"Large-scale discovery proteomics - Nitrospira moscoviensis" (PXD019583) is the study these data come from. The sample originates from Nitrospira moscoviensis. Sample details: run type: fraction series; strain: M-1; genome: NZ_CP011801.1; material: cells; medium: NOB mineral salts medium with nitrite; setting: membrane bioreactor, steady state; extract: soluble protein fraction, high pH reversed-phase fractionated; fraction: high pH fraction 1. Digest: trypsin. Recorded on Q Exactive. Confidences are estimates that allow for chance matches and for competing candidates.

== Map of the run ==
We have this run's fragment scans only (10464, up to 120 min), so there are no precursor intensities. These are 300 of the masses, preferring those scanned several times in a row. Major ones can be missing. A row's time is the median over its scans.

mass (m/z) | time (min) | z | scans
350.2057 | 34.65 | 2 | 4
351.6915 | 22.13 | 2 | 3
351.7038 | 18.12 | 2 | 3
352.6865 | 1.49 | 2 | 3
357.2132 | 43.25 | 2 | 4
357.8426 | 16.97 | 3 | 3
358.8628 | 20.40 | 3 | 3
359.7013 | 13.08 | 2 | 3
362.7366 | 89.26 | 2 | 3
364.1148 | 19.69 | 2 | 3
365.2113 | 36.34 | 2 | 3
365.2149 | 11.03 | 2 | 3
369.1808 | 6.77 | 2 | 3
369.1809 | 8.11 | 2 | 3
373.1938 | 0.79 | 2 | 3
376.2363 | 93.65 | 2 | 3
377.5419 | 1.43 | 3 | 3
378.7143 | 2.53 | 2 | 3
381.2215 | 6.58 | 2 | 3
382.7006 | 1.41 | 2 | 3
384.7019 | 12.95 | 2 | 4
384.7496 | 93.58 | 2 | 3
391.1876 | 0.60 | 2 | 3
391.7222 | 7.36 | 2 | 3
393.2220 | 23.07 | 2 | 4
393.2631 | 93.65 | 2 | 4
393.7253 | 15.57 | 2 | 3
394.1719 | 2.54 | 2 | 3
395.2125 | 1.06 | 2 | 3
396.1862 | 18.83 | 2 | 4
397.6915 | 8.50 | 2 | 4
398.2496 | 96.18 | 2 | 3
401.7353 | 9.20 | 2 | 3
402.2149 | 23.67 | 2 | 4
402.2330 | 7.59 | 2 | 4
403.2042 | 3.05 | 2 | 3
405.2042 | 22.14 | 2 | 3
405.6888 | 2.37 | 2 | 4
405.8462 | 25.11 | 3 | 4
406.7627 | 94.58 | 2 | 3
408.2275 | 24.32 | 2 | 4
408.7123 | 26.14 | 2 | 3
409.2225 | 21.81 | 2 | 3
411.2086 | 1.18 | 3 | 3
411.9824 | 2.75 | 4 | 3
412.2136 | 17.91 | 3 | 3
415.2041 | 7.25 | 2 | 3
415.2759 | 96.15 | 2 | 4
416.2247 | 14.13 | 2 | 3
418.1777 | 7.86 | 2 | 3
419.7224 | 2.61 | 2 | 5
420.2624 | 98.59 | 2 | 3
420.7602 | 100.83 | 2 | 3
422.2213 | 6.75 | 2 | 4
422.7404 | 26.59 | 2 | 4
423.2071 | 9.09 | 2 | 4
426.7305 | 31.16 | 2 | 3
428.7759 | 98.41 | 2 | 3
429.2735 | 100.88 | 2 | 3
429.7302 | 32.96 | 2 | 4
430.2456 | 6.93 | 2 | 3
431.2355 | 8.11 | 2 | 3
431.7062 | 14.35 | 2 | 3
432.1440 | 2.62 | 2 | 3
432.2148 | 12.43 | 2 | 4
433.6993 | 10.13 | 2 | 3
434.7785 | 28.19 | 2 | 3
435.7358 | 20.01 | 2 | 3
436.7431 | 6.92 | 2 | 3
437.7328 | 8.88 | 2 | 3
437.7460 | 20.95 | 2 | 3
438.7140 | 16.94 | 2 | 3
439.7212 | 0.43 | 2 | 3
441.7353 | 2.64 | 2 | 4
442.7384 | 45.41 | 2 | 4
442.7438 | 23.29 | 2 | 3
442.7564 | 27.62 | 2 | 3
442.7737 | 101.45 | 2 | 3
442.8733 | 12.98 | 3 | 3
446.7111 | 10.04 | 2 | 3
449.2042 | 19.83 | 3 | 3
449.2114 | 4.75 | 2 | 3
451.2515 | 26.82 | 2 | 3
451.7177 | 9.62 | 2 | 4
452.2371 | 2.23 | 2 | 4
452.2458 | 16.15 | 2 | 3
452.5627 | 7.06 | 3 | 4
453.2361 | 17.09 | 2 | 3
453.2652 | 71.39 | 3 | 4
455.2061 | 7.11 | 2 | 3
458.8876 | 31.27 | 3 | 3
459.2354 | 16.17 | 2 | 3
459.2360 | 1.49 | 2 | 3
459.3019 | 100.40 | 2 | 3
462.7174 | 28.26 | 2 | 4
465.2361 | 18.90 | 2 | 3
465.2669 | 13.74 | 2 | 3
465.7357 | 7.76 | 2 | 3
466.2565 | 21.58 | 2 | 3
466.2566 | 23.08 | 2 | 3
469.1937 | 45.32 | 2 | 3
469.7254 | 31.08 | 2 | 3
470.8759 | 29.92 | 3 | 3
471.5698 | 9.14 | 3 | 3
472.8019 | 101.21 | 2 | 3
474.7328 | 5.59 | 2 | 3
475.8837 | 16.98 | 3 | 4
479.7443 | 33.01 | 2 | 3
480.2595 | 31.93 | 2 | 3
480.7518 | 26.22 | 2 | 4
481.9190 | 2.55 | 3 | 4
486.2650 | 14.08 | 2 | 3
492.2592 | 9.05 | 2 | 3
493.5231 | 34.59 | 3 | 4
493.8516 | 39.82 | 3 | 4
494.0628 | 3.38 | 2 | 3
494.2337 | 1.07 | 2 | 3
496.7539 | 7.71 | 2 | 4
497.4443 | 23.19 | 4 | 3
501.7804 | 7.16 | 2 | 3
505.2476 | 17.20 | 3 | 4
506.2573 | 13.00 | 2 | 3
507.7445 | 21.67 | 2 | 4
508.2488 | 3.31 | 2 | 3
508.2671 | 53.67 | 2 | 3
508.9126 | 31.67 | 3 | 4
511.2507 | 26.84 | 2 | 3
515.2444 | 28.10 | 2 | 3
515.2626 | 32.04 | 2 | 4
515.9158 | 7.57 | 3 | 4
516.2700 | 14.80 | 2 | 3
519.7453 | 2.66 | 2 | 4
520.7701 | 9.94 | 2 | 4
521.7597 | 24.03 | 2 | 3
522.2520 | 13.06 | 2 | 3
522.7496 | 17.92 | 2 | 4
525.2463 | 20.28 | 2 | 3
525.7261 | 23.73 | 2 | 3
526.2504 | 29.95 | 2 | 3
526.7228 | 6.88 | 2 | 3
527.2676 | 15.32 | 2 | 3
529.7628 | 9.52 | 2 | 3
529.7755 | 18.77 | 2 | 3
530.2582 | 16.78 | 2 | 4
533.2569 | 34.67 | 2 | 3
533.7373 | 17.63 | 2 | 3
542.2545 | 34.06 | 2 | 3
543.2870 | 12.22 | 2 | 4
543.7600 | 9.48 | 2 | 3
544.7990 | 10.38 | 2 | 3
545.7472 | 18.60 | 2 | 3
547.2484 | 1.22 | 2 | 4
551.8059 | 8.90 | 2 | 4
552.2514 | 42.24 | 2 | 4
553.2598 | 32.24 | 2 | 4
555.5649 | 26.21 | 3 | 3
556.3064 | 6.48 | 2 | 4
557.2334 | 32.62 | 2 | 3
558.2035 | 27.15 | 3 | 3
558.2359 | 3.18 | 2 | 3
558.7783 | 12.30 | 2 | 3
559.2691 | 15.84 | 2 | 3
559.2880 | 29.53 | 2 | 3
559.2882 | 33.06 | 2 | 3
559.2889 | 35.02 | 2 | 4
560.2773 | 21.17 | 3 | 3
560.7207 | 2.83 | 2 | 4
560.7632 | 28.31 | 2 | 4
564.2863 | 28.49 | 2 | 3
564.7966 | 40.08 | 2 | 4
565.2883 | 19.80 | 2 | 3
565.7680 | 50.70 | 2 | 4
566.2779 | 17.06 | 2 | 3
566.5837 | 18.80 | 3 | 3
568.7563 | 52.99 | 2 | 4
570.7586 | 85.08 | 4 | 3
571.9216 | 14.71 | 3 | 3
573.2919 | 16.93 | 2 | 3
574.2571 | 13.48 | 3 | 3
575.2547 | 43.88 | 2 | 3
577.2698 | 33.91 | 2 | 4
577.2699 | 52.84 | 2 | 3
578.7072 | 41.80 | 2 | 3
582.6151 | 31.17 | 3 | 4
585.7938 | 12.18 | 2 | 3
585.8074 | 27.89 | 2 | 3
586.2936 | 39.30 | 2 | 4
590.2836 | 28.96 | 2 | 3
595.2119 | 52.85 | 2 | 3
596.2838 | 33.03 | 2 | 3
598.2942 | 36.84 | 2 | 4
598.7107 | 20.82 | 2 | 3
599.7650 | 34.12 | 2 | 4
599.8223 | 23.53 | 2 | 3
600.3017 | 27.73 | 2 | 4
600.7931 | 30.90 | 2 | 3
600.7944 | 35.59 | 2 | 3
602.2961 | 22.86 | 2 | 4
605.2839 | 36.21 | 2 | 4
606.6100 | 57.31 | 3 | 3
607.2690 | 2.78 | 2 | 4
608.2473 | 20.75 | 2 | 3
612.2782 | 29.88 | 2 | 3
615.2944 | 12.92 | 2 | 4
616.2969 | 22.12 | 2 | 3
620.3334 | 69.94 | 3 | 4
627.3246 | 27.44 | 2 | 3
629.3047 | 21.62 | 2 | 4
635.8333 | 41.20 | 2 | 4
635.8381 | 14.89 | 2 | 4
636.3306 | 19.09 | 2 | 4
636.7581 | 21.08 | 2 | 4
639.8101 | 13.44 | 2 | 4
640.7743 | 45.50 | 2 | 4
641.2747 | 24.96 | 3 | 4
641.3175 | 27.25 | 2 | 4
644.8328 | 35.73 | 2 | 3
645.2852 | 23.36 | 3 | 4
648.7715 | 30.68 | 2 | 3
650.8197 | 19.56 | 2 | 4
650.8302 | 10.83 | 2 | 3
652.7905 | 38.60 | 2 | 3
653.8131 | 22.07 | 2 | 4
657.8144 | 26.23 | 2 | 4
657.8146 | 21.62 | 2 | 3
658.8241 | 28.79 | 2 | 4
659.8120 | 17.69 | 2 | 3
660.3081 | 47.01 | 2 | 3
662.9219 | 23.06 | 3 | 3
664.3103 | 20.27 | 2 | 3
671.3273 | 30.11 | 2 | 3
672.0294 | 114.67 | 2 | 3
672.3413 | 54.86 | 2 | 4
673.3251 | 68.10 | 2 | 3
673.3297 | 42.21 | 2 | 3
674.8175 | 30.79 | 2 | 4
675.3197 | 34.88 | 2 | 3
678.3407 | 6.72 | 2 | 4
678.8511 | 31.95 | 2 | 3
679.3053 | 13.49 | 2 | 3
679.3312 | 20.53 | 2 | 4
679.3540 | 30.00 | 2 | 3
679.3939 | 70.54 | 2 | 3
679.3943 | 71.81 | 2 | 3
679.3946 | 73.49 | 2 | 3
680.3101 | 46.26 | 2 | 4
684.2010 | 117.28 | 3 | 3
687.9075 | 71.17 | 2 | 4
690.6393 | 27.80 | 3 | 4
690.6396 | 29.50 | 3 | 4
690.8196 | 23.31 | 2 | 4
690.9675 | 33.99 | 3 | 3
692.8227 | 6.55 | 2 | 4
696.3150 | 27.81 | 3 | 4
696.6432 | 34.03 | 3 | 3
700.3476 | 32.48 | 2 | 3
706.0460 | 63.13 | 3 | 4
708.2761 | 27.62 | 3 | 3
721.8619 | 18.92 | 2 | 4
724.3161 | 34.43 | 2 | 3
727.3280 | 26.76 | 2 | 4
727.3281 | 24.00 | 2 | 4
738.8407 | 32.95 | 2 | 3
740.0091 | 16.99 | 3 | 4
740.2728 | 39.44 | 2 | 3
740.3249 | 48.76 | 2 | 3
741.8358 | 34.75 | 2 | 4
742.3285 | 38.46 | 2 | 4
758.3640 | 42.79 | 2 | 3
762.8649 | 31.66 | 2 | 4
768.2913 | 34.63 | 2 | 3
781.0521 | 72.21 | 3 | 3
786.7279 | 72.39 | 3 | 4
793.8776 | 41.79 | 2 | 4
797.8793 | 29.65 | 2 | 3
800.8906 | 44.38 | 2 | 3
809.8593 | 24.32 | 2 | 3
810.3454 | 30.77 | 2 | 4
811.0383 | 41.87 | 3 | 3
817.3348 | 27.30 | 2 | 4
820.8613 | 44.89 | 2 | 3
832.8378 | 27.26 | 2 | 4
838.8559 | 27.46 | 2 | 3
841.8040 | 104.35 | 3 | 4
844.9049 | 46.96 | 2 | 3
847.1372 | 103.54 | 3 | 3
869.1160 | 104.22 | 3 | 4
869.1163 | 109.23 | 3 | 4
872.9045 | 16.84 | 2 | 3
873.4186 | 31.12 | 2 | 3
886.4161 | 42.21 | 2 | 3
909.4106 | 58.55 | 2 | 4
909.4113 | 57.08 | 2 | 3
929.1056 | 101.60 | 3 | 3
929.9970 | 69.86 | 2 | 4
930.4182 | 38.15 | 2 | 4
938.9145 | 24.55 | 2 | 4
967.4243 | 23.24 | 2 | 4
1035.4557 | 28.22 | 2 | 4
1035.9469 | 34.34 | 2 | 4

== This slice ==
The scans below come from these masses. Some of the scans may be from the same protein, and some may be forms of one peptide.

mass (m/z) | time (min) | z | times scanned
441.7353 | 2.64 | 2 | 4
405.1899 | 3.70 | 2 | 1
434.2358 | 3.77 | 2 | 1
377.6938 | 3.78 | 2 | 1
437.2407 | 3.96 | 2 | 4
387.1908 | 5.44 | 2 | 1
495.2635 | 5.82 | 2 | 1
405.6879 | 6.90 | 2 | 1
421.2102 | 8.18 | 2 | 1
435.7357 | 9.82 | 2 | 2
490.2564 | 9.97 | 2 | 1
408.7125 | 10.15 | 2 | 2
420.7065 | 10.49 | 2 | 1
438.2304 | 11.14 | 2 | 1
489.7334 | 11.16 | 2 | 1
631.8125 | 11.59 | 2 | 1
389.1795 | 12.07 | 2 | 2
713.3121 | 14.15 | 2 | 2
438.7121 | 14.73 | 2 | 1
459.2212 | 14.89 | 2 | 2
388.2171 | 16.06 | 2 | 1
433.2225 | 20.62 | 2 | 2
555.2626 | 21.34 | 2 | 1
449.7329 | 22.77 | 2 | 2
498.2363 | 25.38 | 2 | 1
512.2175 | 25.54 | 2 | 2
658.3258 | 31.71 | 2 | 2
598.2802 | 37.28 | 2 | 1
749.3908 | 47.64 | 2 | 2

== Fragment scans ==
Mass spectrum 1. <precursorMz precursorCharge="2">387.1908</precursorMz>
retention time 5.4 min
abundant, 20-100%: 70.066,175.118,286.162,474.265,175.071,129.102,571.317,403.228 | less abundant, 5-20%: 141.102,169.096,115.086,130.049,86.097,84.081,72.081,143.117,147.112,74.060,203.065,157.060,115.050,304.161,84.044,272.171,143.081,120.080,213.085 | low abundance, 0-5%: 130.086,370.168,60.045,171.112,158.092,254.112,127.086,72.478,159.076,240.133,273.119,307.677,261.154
Proposed sequence: DSPAVER
How sure: secure
Other candidates: -
Source protein: Uncharacterized protein (NITMOv2_3625, A0A0K2GHC7)
Annotated peaks: 175.118: y1+ +R | 304.161: y2+ +E | 403.228: y3+ +V | 474.265: y4+ +A | 571.317: y5+ +P | 286.162: y5++ | 203.065: b2+ +DS | 158.092: y1-NH3+ | 175.071: a2+ | 141.102: int PA-CO | 143.117: int AV-CO | 169.096: int PA | 171.112: int AV | 60.045: imm S | 70.066: imm P | 72.081: imm V | 84.044: imm E-H2O

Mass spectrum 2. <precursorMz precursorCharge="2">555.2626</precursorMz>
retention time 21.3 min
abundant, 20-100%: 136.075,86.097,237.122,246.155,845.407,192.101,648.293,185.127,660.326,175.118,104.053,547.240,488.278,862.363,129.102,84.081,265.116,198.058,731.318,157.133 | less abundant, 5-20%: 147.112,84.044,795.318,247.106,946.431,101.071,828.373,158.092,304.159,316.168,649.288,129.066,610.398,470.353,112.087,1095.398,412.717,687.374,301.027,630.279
Proposed sequence: YTGQGDALER
How sure: probable
Other candidates: -
Source protein: Putative Ribonuclease Z (NITMOv2_3579, A0A0K2GGA9)
Annotated peaks: 175.118: y1+ +R | 304.159: y2+ +E | 488.278: y4+ +AL | 660.326: y6+ +GD | 845.407: y8+ +GQ | 265.116: b2+ +YT | 158.092: y1-NH3+ | 828.373: y8-NH3+ | 247.106: b2-H2O+ | 237.122: a2+ | 157.133: int AL-CO | 185.127: int AL | 84.044: imm E-H2O | 86.097: imm L/I | 101.071: imm Q | 112.087: imm R-NH3 | 136.075: imm Y

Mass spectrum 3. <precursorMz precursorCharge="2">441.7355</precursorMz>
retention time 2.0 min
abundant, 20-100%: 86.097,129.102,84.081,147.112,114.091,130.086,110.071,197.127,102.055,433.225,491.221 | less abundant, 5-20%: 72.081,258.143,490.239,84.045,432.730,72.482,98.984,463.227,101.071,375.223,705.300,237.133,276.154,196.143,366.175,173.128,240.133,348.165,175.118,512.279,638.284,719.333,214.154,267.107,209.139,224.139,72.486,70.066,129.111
Proposed sequence: QLEHVEK
How sure: probable
Other candidates: -
Source protein: Uncharacterized protein (NITMOv2_3625, A0A0K2GHC7)
Annotated peaks: 147.112: y1+ +K | 276.154: y2+ +E | 375.223: y3+ +V | 512.279: y4+ +H | 129.102: y1-H2O+ | 130.086: y1-NH3+ | 258.143: y2-H2O+ | 224.139: b2-H2O+ | 490.239: b4-H2O+ | 491.221: b4-NH3+ | 719.333: b6-NH3+ | 101.071: a1+ | 214.154: a2+ | 432.730: parent-H2O++ | 433.225: parent-NH3++ | 209.139: int HV-CO | 237.133: int HV | 267.107: int EH | 348.165: int EHV-H2O | 366.175: int EHV | 72.081: imm V | 84.045: imm E-H2O | 84.081: imm K-NH3 | 86.097: imm L/I | 102.055: imm E | 110.071: imm H

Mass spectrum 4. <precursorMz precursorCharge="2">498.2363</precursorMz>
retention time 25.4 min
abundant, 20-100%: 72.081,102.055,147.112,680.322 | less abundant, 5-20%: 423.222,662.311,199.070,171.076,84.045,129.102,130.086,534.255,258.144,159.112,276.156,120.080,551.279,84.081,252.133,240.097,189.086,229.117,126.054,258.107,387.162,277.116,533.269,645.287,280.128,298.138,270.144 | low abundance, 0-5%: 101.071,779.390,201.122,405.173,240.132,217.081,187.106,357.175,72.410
Proposed sequence: ESVEQFEK
How sure: secure
Other candidates: -
Source protein: GatB/YqeY domain-containing protein (NITMOv2_1125, A0A0K2G9A9)
Annotated peaks: 147.112: y1+ +K | 276.156: y2+ +E | 423.222: y3+ +F | 551.279: y4+ +Q | 680.322: y5+ +E | 779.390: y6+ +V | 217.081: b2+ +ES | 129.102: y1-H2O+ | 130.086: y1-NH3+ | 258.144: y2-H2O+ | 533.269: y4-H2O+ | 534.255: y4-NH3+ | 662.311: y5-H2O+ | 199.070: b2-H2O+ | 298.138: b3-H2O+ | 102.055: a1+ | 189.086: a2+ | 159.112: int SV-CO | 187.106: int SV | 201.122: int VE-CO | 229.117: int VE | 240.097: int EQ-H2O | 258.107: int EQ | 277.116: int FE | 357.175: int VEQ | 387.162: int EQF-H2O | 405.173: int EQF | 72.081: imm V | 84.045: imm E-H2O | 84.081: imm K-NH3 | 101.071: imm Q | 120.080: imm F

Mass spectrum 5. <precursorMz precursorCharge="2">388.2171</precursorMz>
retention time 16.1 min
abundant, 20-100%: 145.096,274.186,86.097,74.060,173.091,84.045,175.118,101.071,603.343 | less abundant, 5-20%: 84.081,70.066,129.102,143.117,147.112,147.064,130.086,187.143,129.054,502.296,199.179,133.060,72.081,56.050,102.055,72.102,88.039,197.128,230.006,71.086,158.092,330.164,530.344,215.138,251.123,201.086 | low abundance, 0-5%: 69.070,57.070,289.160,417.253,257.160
Proposed sequence: TATLDVR
How sure: probable
Other candidates: -
Source protein: Uncharacterized protein (NITMOv2_2395, A0A0K2GCX7)
Annotated peaks: 175.118: y1+ +R | 274.186: y2+ +V | 502.296: y4+ +LD | 603.343: y5+ +T | 173.091: b2+ +TA | 158.092: y1-NH3+ | 257.160: y2-NH3+ | 74.060: a1+ | 145.096: a2+ | 187.143: int TL-CO | 197.128: int TL-H2O | 215.138: int TL | 330.164: int TLD | 72.081: imm V | 86.097: imm L/I | 88.039: imm D

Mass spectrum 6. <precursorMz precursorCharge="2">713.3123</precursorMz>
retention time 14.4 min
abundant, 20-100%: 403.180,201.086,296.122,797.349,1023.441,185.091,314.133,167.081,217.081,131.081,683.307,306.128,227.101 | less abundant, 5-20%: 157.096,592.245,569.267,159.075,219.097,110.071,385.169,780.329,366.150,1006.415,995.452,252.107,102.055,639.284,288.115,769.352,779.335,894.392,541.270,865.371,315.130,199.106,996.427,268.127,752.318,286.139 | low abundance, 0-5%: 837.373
Proposed sequence: SASSVHNNPEPSEA
How sure: secure
Other candidates: -
Source protein: Chorismate synthase (aroC, A0A0K2GA01)
Annotated peaks: 219.097: y2+ +EA | 306.128: y3+ +S | 403.180: y4+ +P | 159.075: b2+ +SA | 569.267: b6+ | 683.307: b7+ +N | 797.349: b8+ +N | 1023.441: b10+ +PE | 201.086: y2-H2O+ | 288.115: y3-H2O+ | 385.169: y4-H2O+ | 315.130: b4-H2O+ | 779.335: b8-H2O+ | 780.329: b8-NH3+ | 1006.415: b10-NH3+ | 131.081: a2+ | 541.270: a6+ | 769.352: a8+ | 995.452: a10+ | 157.096: int PS-CO | 167.081: int PS-H2O | 185.091: int PS | 199.106: int PE-CO | 217.081: int SE | 227.101: int PE | 252.107: int HN | 296.122: int EPS-H2O | 314.133: int EPS | 366.150: int HNN | 102.055: imm E | 110.071: imm H

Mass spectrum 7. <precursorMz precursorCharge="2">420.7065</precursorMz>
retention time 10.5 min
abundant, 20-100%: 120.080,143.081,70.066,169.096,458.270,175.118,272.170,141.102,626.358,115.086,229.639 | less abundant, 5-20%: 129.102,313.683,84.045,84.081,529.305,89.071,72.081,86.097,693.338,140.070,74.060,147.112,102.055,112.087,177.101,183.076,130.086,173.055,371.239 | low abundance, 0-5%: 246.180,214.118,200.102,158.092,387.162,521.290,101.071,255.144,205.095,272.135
Proposed sequence: FGDSSTVK
How sure: secure
Other candidates: -
Source protein: Putative periplasmic serine endoprotease DegP-like (NITMOv2_2058, A0A0K2GC01)
Annotated peaks: 147.112: y1+ +K | 246.180: y2+ +V | 521.290: y5+ +SST | 693.338: y7+ +GD | 205.095: b2+ +FG | 129.102: y1-H2O+ | 130.086: y1-NH3+ | 177.101: a2+ | 72.081: imm V | 74.060: imm T | 84.081: imm K-NH3 | 120.080: imm F

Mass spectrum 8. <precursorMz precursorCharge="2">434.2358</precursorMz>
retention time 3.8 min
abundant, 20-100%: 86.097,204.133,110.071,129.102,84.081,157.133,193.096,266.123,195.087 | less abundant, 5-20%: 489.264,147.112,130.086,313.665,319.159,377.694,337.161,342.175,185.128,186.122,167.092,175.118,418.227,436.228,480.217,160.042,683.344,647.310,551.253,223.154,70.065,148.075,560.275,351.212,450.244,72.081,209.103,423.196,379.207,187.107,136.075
Proposed sequence: LAGHAVDGK
How sure: secure
Other candidates: -
Source protein: GatB/YqeY domain-containing protein (NITMOv2_1125, A0A0K2G9A9)
Annotated peaks: 147.112: y1+ +K | 204.133: y2+ +G | 319.159: y3+ +D | 418.227: y4+ +V | 489.264: y5+ +A | 313.665: y6++ +H | 683.344: y7+ +G | 342.175: y7++ | 377.694: y8++ +A | 185.128: b2+ +LA | 379.207: b4+ +GH | 450.244: b5+ +A | 129.102: y1-H2O+ | 130.086: y1-NH3+ | 186.122: y2-H2O+ | 187.107: y2-NH3+ | 157.133: a2+ | 351.212: a4+ | 167.092: int GH-CO | 195.087: int GH | 209.103: int HA | 266.123: int AGH | 337.161: int AGHA | 423.196: int HAVD | 72.081: imm V | 84.081: imm K-NH3 | 86.097: imm L/I | 110.071: imm H

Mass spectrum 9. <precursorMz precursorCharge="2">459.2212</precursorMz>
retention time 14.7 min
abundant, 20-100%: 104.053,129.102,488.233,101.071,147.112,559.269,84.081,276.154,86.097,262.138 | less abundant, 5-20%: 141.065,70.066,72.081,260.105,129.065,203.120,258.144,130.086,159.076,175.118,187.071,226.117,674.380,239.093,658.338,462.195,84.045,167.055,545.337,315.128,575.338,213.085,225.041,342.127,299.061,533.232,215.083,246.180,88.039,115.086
Proposed sequence: AGMVAPDEK
How sure: secure
Other candidates: -
Source protein: 3-isopropylmalate dehydratase large subunit (leuC, A0A0K2GK01)
Annotated peaks: 147.112: y1+ +K | 276.154: y2+ +E | 488.233: y4+ +PD | 559.269: y5+ +A | 658.338: y6+ +V | 129.065: b2+ +AG | 260.105: b3+ +M | 129.102: y1-H2O+ | 130.086: y1-NH3+ | 258.144: y2-H2O+ | 101.071: a2+ | 213.085: int PD | 342.127: int PDE | 70.066: imm P | 72.081: imm V | 84.045: imm E-H2O | 84.081: imm K-NH3 | 88.039: imm D | 104.053: imm M

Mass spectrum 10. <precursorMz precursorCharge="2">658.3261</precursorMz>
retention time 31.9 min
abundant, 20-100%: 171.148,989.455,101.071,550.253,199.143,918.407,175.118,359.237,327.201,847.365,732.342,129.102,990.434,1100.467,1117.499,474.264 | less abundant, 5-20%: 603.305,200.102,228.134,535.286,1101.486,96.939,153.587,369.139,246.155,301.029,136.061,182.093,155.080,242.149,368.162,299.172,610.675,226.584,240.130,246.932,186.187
Proposed sequence: VVQAADEEDLAR
How sure: secure
Other candidates: -
Source protein: Regulatory protein RecX (recX, A0A0K2GD81)
Annotated peaks: 175.118: y1+ +R | 246.155: y2+ +A | 359.237: y3+ +L | 474.264: y4+ +D | 603.305: y5+ +E | 732.342: y6+ +E | 847.365: y7+ +D | 918.407: y8+ +A | 989.455: y9+ +A | 1117.499: y10+ +Q | 199.143: b2+ +VV | 327.201: b3+ +Q | 1100.467: y10-NH3+ | 550.253: y10-H2O++ | 171.148: a2+ | 200.102: int QA | 228.134: int VQ | 299.172: int VQA | 101.071: imm Q

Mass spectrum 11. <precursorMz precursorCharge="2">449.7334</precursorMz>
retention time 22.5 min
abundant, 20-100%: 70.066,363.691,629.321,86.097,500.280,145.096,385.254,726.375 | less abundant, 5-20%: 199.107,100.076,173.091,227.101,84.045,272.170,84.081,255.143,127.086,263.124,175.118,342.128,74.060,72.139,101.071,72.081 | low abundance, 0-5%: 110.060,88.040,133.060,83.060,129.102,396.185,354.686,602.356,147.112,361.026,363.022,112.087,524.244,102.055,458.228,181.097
Proposed sequence: ATPEDLPR
How sure: secure
Other candidates: -
Source protein: Formate dehydrogenase, beta subunit (fdsB, A0A0K2GGX0)
Annotated peaks: 175.118: y1+ +R | 272.170: y2+ +P | 385.254: y3+ +L | 500.280: y4+ +D | 629.321: y5+ +E | 726.375: y6+ +P | 363.691: y6++ | 173.091: b2+ +AT | 255.143: y2-NH3+ | 354.686: y6-H2O++ | 145.096: a2+ | 181.097: int TP-H2O | 199.107: int TP | 227.101: int PE | 342.128: int PED | 70.066: imm P | 74.060: imm T | 84.045: imm E-H2O | 86.097: imm L/I | 88.040: imm D | 102.055: imm E | 112.087: imm R-NH3

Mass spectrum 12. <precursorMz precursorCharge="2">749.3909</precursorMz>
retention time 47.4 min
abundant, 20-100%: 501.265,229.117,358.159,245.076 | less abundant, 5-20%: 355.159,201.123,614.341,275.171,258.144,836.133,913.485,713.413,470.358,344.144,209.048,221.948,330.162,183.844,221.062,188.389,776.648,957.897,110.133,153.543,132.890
Proposed sequence: IDEVQAEVLPEQK
How sure: secure
Other candidates: -
Source protein: P-type copper-exporting ATPase (actP, A0A0K2GE73)
Annotated peaks: 275.171: y2+ +QK | 501.265: y4+ +PE | 614.341: y5+ +L | 713.413: y6+ +V | 913.485: y8+ +AE | 229.117: b2+ +ID | 358.159: b3+ +E | 258.144: y2-NH3+ | 201.123: a2+ | 330.162: a3+ | 245.076: int DE | 344.144: int DEV | 355.159: int PEQ

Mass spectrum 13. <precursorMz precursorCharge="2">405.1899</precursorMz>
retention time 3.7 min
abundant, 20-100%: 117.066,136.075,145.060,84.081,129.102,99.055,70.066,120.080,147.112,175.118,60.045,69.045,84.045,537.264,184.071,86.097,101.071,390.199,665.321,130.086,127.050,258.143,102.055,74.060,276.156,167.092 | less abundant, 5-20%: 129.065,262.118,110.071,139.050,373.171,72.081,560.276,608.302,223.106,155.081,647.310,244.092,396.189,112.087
Proposed sequence: GSGAFNEK
How sure: secure
Other candidates: -
Source protein: Lipoprotein (NITMOv2_3178, A0A0K2GG27)
Annotated peaks: 147.112: y1+ +K | 276.156: y2+ +E | 390.199: y3+ +N | 537.264: y4+ +F | 608.302: y5+ +A | 665.321: y6+ +G | 145.060: b2+ +GS | 129.102: y1-H2O+ | 130.086: y1-NH3+ | 258.143: y2-H2O+ | 373.171: y3-NH3+ | 647.310: y6-H2O+ | 127.050: b2-H2O+ | 184.071: b3-H2O+ | 117.066: a2+ | 396.189: parent-H2O++ | 101.071: int GA-CO | 129.065: int GA | 244.092: int NE | 262.118: int FN | 60.045: imm S | 84.045: imm E-H2O | 84.081: imm K-NH3 | 102.055: imm E | 120.080: imm F

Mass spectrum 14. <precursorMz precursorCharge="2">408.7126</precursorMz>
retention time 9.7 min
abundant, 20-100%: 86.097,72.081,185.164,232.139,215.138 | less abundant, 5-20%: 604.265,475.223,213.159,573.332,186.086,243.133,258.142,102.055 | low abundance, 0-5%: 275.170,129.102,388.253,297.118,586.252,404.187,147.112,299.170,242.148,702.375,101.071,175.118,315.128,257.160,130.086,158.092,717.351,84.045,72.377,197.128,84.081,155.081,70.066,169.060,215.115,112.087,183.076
Proposed sequence: VLEAGDGR
How sure: secure
Other candidates: -
Source protein: Response regulator, CheY like (NITMOv2_2436, A0A0K2GDA1)
Annotated peaks: 175.118: y1+ +R | 232.139: y2+ +G | 404.187: y4+ +GD | 475.223: y5+ +A | 604.265: y6+ +E | 717.351: y7+ +L | 213.159: b2+ +VL | 158.092: y1-NH3+ | 215.115: y2-NH3+ | 586.252: y6-H2O+ | 185.164: a2+ | 215.138: int LE-CO | 243.133: int LE | 72.081: imm V | 84.045: imm E-H2O | 86.097: imm L/I | 102.055: imm E | 112.087: imm R-NH3

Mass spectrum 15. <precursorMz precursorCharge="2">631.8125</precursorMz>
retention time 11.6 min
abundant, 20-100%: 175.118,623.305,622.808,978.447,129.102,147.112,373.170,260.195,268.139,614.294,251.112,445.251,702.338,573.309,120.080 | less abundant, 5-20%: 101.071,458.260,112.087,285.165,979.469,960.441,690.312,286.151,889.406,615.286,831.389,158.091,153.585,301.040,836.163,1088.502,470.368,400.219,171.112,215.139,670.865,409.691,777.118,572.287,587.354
Proposed sequence: QRFEEQAAQR
How sure: secure
Other candidates: -
Source protein: Lysine--tRNA ligase (lysU, A0A0K2GCL3)
Annotated peaks: 175.118: y1+ +R | 445.251: y4+ +AAQ | 573.309: y5+ +Q | 702.338: y6+ +E | 831.389: y7+ +E | 978.447: y8+ +F | 285.165: b2+ +QR | 690.312: b5+ +FEE | 409.691: b6++ +Q | 889.406: b7+ +A | 960.441: b8+ +A | 1088.502: b9+ +Q | 158.091: y1-NH3+ | 286.151: y2-NH3+ | 268.139: b2-NH3+ | 101.071: a1+ | 622.808: parent-H2O++ | 623.305: parent-NH3++ | 112.087: imm R-NH3 | 120.080: imm F

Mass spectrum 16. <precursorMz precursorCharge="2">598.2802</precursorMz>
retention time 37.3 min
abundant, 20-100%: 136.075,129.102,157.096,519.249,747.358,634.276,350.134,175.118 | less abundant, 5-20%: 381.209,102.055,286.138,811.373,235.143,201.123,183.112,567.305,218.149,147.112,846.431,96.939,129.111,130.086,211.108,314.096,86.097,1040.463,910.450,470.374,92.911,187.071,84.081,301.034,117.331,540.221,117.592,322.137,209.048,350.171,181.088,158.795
Proposed sequence: ADYVLDGTADR
How sure: secure
Other candidates: -
Source protein: Dephospho-CoA kinase (coaE, A0A0K2G924)
Annotated peaks: 175.118: y1+ +R | 519.249: y5+ | 634.276: y6+ +D | 747.358: y7+ +L | 846.431: y8+ +V | 187.071: b2+ +AD | 350.134: b3+ +Y | 322.137: a3+ | 286.138: int LDG | 86.097: imm L/I | 136.075: imm Y

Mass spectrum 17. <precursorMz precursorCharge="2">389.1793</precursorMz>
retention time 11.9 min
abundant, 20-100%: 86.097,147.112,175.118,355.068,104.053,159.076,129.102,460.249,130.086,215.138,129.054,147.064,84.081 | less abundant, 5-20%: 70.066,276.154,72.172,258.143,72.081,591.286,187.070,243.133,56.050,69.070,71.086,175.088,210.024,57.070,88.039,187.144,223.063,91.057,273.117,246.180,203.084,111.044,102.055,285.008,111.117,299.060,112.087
Proposed sequence: DAMAVDR
How sure: probable
Other candidates: -
Source protein: Exo-alpha-sialidase (NITMOv2_0447, A0A0K2G7E8)
Annotated peaks: 175.118: y1+ +R | 460.249: y4+ +AVD | 591.286: y5+ +M | 187.070: b2+ +DA | 273.117: y2-NH3+ | 88.039: a1+ | 159.076: a2+ | 72.081: imm V | 104.053: imm M | 112.087: imm R-NH3

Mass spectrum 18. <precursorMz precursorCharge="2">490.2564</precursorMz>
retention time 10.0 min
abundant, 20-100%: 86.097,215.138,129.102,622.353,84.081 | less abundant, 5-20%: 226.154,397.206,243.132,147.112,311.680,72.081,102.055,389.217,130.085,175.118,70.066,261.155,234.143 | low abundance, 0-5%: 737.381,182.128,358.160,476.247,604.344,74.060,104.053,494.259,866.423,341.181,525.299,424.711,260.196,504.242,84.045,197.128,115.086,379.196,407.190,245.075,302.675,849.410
Proposed sequence: LEDPKYSK
How sure: secure
Other candidates: -
Source protein: Putative dihem cytochrome c (NITMOv2_3642, A0A0K2GGR8)
Annotated peaks: 147.112: y1+ +K | 234.143: y2+ +S | 397.206: y3+ +Y | 525.299: y4+ +K | 622.353: y5+ +P | 311.680: y5++ | 737.381: y6+ +D | 866.423: y7+ +E | 243.132: b2+ +LE | 358.160: b3+ +D | 129.102: y1-H2O+ | 130.085: y1-NH3+ | 379.196: y3-H2O+ | 604.344: y5-H2O+ | 302.675: y5-H2O++ | 424.711: y7-H2O++ | 215.138: a2+ | 226.154: int PK | 245.075: int ED | 341.181: int DPK | 389.217: int PKY | 476.247: int PKYS | 504.242: int DPKY | 70.066: imm P | 84.045: imm E-H2O | 84.081: imm K-NH3 | 86.097: imm L/I | 102.055: imm E

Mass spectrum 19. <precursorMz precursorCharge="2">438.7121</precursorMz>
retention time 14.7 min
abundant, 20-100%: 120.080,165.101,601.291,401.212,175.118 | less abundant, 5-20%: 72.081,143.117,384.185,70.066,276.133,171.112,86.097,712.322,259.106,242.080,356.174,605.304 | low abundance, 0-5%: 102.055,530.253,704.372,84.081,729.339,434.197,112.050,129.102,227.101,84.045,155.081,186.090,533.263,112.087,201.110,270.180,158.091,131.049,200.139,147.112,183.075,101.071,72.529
Proposed sequence: FQAEPER
How sure: secure
Other candidates: -
Source protein: P-type copper-exporting ATPase (actP, A0A0K2GE73)
Annotated peaks: 175.118: y1+ +R | 401.212: y3+ +PE | 530.253: y4+ +E | 601.291: y5+ +A | 276.133: b2+ +FQ | 158.091: y1-NH3+ | 384.185: y3-NH3+ | 712.322: y6-NH3+ | 356.174: y6-H2O++ | 259.106: b2-NH3+ | 227.101: int EP | 70.066: imm P | 84.045: imm E-H2O | 101.071: imm Q | 102.055: imm E | 112.087: imm R-NH3 | 120.080: imm F

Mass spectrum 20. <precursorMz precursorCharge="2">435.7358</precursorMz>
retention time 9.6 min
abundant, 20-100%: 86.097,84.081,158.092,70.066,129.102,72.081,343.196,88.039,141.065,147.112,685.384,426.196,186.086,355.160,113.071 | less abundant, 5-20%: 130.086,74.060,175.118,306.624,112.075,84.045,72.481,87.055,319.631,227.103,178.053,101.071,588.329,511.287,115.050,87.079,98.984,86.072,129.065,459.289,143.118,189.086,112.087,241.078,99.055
Proposed sequence: NAPEQALK
How sure: secure
Other candidates: -
Source protein: Uncharacterized protein (NITMOv2_1184, A0A0K2G9I3)
Annotated peaks: 147.112: y1+ +K | 459.289: y4+ +QAL | 588.329: y5+ +E | 685.384: y6+ +P | 343.196: y6++ | 186.086: b2+ +NA | 129.102: y1-H2O+ | 130.086: y1-NH3+ | 87.055: a1+ | 158.092: a2+ | 227.103: int PE | 355.160: int PEQ | 426.196: int APEQ | 70.066: imm P | 84.045: imm E-H2O | 84.081: imm K-NH3 | 86.097: imm L/I | 101.071: imm Q

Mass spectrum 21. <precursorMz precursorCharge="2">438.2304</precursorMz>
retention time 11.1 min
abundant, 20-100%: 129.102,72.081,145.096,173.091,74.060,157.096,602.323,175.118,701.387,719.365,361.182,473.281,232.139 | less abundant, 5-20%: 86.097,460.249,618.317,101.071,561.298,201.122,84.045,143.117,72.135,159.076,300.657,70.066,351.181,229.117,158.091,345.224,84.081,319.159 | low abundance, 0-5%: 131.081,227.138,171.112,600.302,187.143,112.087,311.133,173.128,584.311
Proposed sequence: GVTGTVEGR
How sure: secure
Other candidates: -
Source protein: P-type copper-exporting ATPase (actP, A0A0K2GE73)
Annotated peaks: 175.118: y1+ +R | 232.139: y2+ +G | 361.182: y3+ +E | 460.249: y4+ +V | 561.298: y5+ +T | 618.317: y6+ +G | 719.365: y7+ +T | 157.096: b2+ +GV | 158.091: y1-NH3+ | 600.302: y6-H2O+ | 300.657: y6-H2O++ | 351.181: y7-H2O++ | 129.102: a2+ | 131.081: int TG-CO | 159.076: int TG | 173.128: int VT-CO | 201.122: int VT | 229.117: int VE | 72.081: imm V | 74.060: imm T | 84.045: imm E-H2O | 112.087: imm R-NH3
Probable second peptide in the scan: TAVEQAVR, charge 2, m/z 437.24; its peaks: 173.091: b2+ | 345.224: y3+ | 473.281: y4+ | 602.323: y5+ | 701.387: y6+

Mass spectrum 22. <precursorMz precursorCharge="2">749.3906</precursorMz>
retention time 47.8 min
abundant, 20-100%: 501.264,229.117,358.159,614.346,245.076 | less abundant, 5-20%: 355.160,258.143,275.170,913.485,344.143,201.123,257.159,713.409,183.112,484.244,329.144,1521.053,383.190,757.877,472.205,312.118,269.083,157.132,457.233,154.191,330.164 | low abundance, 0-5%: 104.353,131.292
Same precursor as scan 12 and at about the same time. The peaks in common include that scan's b2+, b3+, y2+, y4+, y5+, y6+ and y8+.
Proposed sequence: IDEVQAEVLPEQK
How sure: secure
Other candidates: -
Source protein: P-type copper-exporting ATPase (actP, A0A0K2GE73)
Annotated peaks: 275.170: y2+ +QK | 501.264: y4+ +PE | 614.346: y5+ +L | 713.409: y6+ +V | 913.485: y8+ +AE | 229.117: b2+ +ID | 358.159: b3+ +E | 257.159: y2-H2O+ | 258.143: y2-NH3+ | 201.123: a2+ | 330.164: a3+ | 245.076: int DE | 329.144: int QAE | 344.143: int DEV | 355.160: int PEQ

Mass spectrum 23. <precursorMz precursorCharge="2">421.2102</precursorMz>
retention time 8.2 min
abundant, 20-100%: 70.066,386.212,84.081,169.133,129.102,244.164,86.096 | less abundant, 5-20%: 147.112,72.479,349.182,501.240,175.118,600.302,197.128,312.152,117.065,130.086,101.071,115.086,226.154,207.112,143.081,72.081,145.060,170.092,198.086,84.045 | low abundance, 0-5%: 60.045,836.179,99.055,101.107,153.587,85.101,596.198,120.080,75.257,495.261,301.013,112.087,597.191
Proposed sequence: GSPVDPNR
How sure: secure
Other candidates: -
Source protein: Exo-alpha-sialidase (NITMOv2_0447, A0A0K2G7E8)
Annotated peaks: 175.118: y1+ +R | 386.212: y3+ +PN | 501.240: y4+ +D | 600.302: y5+ +V | 349.182: y6++ +P | 145.060: b2+ +GS | 117.065: a2+ | 169.133: int PV-CO | 197.128: int PV | 312.152: int PVD | 60.045: imm S | 70.066: imm P | 72.081: imm V | 112.087: imm R-NH3

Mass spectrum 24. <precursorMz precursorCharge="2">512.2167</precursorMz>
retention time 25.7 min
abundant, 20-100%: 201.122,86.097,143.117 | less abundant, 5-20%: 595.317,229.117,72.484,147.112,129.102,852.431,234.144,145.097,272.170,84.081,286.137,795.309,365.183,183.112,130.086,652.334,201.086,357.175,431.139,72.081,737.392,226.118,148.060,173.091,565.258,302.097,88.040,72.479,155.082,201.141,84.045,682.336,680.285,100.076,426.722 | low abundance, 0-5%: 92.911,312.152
Proposed sequence: DLDDAEMSK
How sure: secure
Other candidates: -
Source protein: GatB/YqeY domain-containing protein (NITMOv2_1125, A0A0K2G9A9)
Annotated peaks: 147.112: y1+ +K | 234.144: y2+ +S | 365.183: y3+ +M | 565.258: y5+ +AE | 680.285: y6+ +D | 795.309: y7+ +D | 229.117: b2+ +DL | 129.102: y1-H2O+ | 130.086: y1-NH3+ | 88.040: a1+ | 201.122: a2+ | 173.091: int AE-CO | 201.086: int AE | 302.097: int DDA | 431.139: int DDAE | 84.045: imm E-H2O | 84.081: imm K-NH3 | 86.097: imm L/I

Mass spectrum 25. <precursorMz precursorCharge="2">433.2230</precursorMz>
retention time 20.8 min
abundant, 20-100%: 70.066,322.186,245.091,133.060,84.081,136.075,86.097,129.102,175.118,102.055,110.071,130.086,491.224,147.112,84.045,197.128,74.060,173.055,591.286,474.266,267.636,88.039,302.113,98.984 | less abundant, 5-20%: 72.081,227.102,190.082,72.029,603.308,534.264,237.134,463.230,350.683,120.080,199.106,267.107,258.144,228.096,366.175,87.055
Proposed sequence: [Gln->pyro-Glu]-QLEHVEK
How sure: probable
Other candidates: -
Source protein: Uncharacterized protein (NITMOv2_3625, A0A0K2GHC7)
Annotated peaks: 147.112: y1+ +K | 491.224: b4+ | 129.102: y1-H2O+ | 130.086: y1-NH3+ | 258.144: y2-H2O+ | 84.045: a1+ | 197.128: a2+ | 463.230: a4+ | 366.175: int EHV | 72.081: imm V | 84.081: imm K-NH3 | 86.097: imm L/I | 102.055: imm E | 110.071: imm H

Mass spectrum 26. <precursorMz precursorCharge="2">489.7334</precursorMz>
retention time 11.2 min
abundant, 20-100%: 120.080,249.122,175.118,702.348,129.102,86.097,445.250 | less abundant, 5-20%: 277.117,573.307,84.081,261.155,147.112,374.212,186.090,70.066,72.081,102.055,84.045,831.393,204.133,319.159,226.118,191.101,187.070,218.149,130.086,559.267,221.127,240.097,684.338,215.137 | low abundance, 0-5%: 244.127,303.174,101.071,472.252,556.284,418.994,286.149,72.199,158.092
Compared with scan 15, this peptide measures about 284.16 Da lighter. Shared peaks include scan 15's y1+, y4+, y5+, y6+ and y7+.
Proposed sequence: FEEQAAQR
How sure: secure
Other candidates: -
Source protein: Lysine--tRNA ligase (lysU, A0A0K2GCL3)
Annotated peaks: 175.118: y1+ +R | 303.174: y2+ +Q | 374.212: y3+ +A | 445.250: y4+ +A | 573.307: y5+ +Q | 702.348: y6+ +E | 831.393: y7+ +E | 277.117: b2+ +FE | 158.092: y1-NH3+ | 286.149: y2-NH3+ | 556.284: y5-NH3+ | 684.338: y6-H2O+ | 249.122: a2+ | 84.045: imm E-H2O | 101.071: imm Q | 102.055: imm E | 120.080: imm F

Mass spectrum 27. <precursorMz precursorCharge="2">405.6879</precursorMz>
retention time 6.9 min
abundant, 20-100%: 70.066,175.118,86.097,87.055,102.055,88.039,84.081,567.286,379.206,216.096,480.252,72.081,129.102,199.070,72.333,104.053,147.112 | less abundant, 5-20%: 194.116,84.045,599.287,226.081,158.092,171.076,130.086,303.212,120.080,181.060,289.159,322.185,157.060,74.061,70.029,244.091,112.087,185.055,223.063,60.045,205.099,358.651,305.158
Proposed sequence: NESTGFR
How sure: secure
Other candidates: -
Source protein: Sulfatase-modifying factor enzyme-like domain-containing protein (NITMOv2_4526, A0A0K2GIZ1)
Annotated peaks: 175.118: y1+ +R | 322.185: y2+ +F | 379.206: y3+ +G | 480.252: y4+ +T | 567.286: y5+ +S | 244.091: b2+ +NE | 158.092: y1-NH3+ | 305.158: y2-NH3+ | 226.081: b2-H2O+ | 87.055: a1+ | 216.096: a2+ | 60.045: imm S | 74.061: imm T | 84.045: imm E-H2O | 102.055: imm E | 112.087: imm R-NH3 | 120.080: imm F

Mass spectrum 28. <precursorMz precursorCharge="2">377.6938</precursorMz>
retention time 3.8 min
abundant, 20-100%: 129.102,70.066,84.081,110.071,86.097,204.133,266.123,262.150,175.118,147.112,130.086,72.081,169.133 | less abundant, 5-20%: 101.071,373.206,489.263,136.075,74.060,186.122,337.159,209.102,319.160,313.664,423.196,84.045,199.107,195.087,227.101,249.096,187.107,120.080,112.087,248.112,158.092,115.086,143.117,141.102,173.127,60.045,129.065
Against scan 8, this peptide measures about 113.08 Da lighter. Recurring here: that scan's y1+, y2+, y3+, y5+ and y6++. Moved by the same mass: that scan's b4+ to 266.123 (b3+ here), b5+ to 337.159 (b4+ here).
Proposed sequence: AGHAVDGK
How sure: secure
Other candidates: -
Source protein: GatB/YqeY domain-containing protein (NITMOv2_1125, A0A0K2G9A9)
Annotated peaks: 147.112: y1+ +K | 204.133: y2+ +G | 319.160: y3+ +D | 489.263: y5+ +AV | 313.664: y6++ +H | 129.065: b2+ +AG | 266.123: b3+ +H | 337.159: b4+ +A | 129.102: y1-H2O+ | 130.086: y1-NH3+ | 186.122: y2-H2O+ | 187.107: y2-NH3+ | 248.112: b3-H2O+ | 101.071: a2+ | 423.196: int HAVD | 72.081: imm V | 84.081: imm K-NH3 | 110.071: imm H

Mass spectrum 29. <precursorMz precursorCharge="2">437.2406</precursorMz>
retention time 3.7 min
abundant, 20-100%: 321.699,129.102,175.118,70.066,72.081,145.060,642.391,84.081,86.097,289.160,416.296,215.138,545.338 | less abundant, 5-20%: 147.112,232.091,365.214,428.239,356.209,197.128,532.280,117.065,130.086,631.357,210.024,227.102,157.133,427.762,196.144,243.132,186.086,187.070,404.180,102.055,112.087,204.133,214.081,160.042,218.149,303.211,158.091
Proposed sequence: SGSPELKR
How sure: secure
Other candidates: -
Source protein: HEAT repeat domain-containing protein (NITMOv2_4497, A0A0K2GIV6)
Annotated peaks: 175.118: y1+ +R | 303.211: y2+ +K | 416.296: y3+ +L | 545.338: y4+ +E | 642.391: y5+ +P | 321.699: y5++ | 365.214: y6++ +S | 145.060: b2+ +SG | 232.091: b3+ +S | 158.091: y1-NH3+ | 356.209: y6-H2O++ | 214.081: b3-H2O+ | 117.065: a2+ | 428.239: parent-H2O++ | 215.138: int EL-CO | 227.102: int PE | 243.132: int EL | 70.066: imm P | 84.081: imm K-NH3 | 86.097: imm L/I | 102.055: imm E | 112.087: imm R-NH3

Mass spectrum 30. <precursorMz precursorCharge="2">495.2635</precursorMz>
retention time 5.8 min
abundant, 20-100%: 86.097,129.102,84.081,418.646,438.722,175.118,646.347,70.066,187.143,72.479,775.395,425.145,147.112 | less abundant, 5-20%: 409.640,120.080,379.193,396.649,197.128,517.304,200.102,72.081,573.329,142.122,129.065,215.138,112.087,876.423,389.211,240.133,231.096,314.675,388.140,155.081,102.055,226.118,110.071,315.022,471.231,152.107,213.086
Proposed sequence: LTEEKVDR
How sure: secure
Other candidates: -
Source protein: NADH-quinone oxidoreductase, subunit E (nuoE, A0A0K2G7N5)
Annotated peaks: 175.118: y1+ +R | 389.211: y3+ +VD | 517.304: y4+ +K | 646.347: y5+ +E | 775.395: y6+ +E | 438.722: y7++ +T | 215.138: b2+ +LT | 314.675: y5-H2O++ | 379.193: y6-H2O++ | 197.128: b2-H2O+ | 187.143: a2+ | 72.081: imm V | 84.081: imm K-NH3 | 86.097: imm L/I | 102.055: imm E | 112.087: imm R-NH3

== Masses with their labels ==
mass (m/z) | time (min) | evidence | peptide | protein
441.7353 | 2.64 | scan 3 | QLEHVEK | Uncharacterized protein (A0A0K2GHC7)
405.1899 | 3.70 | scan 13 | GSGAFNEK | Lipoprotein (A0A0K2GG27)
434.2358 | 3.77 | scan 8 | LAGHAVDGK | GatB/YqeY domain-containing protein (A0A0K2G9A9)
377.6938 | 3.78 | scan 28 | AGHAVDGK | GatB/YqeY domain-containing protein (A0A0K2G9A9)
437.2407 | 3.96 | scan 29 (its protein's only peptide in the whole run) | SGSPELKR | HEAT repeat domain-containing protein (A0A0K2GIV6) (rests on one peptide)
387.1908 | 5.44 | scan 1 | DSPAVER | Uncharacterized protein (A0A0K2GHC7)
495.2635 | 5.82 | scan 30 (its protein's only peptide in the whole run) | LTEEKVDR | nuoE (rests on one peptide)
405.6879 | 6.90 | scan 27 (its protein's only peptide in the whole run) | NESTGFR | Sulfatase-modifying factor enzyme-like domain-containing protein (A0A0K2GIZ1) (rests on one peptide)
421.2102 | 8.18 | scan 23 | GSPVDPNR | Exo-alpha-sialidase (A0A0K2G7E8)
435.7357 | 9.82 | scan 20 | NAPEQALK | Uncharacterized protein (A0A0K2G9I3)
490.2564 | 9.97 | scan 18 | LEDPKYSK | Putative dihem cytochrome c (A0A0K2GGR8)
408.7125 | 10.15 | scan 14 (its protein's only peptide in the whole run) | VLEAGDGR | Response regulator, CheY like (A0A0K2GDA1) (rests on one peptide)
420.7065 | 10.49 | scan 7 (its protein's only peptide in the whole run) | FGDSSTVK | Putative periplasmic serine endoprotease DegP-like (A0A0K2GC01) (rests on one peptide)
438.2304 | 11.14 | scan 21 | GVTGTVEGR | actP
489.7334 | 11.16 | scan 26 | FEEQAAQR | lysU
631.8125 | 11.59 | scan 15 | QRFEEQAAQR | lysU
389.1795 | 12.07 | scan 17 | DAMAVDR | Exo-alpha-sialidase (A0A0K2G7E8)
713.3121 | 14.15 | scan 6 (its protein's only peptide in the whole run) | SASSVHNNPEPSEA | aroC (rests on one peptide)
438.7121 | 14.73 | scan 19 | FQAEPER | actP
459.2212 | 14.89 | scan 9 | AGMVAPDEK | leuC
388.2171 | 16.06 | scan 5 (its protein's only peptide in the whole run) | TATLDVR | Uncharacterized protein (A0A0K2GCX7) (rests on one peptide)
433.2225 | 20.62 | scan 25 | [Gln->pyro-Glu]-QLEHVEK | Uncharacterized protein (A0A0K2GHC7)
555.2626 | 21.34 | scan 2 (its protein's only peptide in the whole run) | YTGQGDALER | Putative Ribonuclease Z (A0A0K2GGA9) (rests on one peptide)
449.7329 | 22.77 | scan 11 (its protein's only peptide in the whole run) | ATPEDLPR | fdsB (rests on one peptide)
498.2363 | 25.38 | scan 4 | ESVEQFEK | GatB/YqeY domain-containing protein (A0A0K2G9A9)
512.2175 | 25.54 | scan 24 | DLDDAEMSK | GatB/YqeY domain-containing protein (A0A0K2G9A9)
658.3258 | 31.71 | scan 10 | VVQAADEEDLAR | recX
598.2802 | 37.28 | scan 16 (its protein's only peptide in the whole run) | ADYVLDGTADR | coaE (rests on one peptide)
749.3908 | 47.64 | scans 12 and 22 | IDEVQAEVLPEQK | actP

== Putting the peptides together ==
- Scans 1, 3 and 25: 2 peptides of Uncharacterized protein (NITMOv2_3625, A0A0K2GHC7). These scans cover residues 40-46 and 111-117 of its 337 residues.
- Scans 4, 8, 24 and 28: 4 peptides of GatB/YqeY domain-containing protein (NITMOv2_1125, A0A0K2G9A9). These scans cover residues 43-51, 62-69 and 129-137 of its 149 residues.
- Scans 12, 19, 21 and 22: 3 peptides of P-type copper-exporting ATPase (actP, A0A0K2GE73). These scans cover residues 129-135, 655-663 and 754-766 of its 897 residues.
- Scans 15 and 26: 2 peptides of Lysine--tRNA ligase (lysU, A0A0K2GCL3). These scans cover residues 426-435 of its 494 residues.
- Scans 17 and 23: 2 peptides of Exo-alpha-sialidase (NITMOv2_0447, A0A0K2G7E8). These scans cover residues 43-50 and 344-350 of its 393 residues.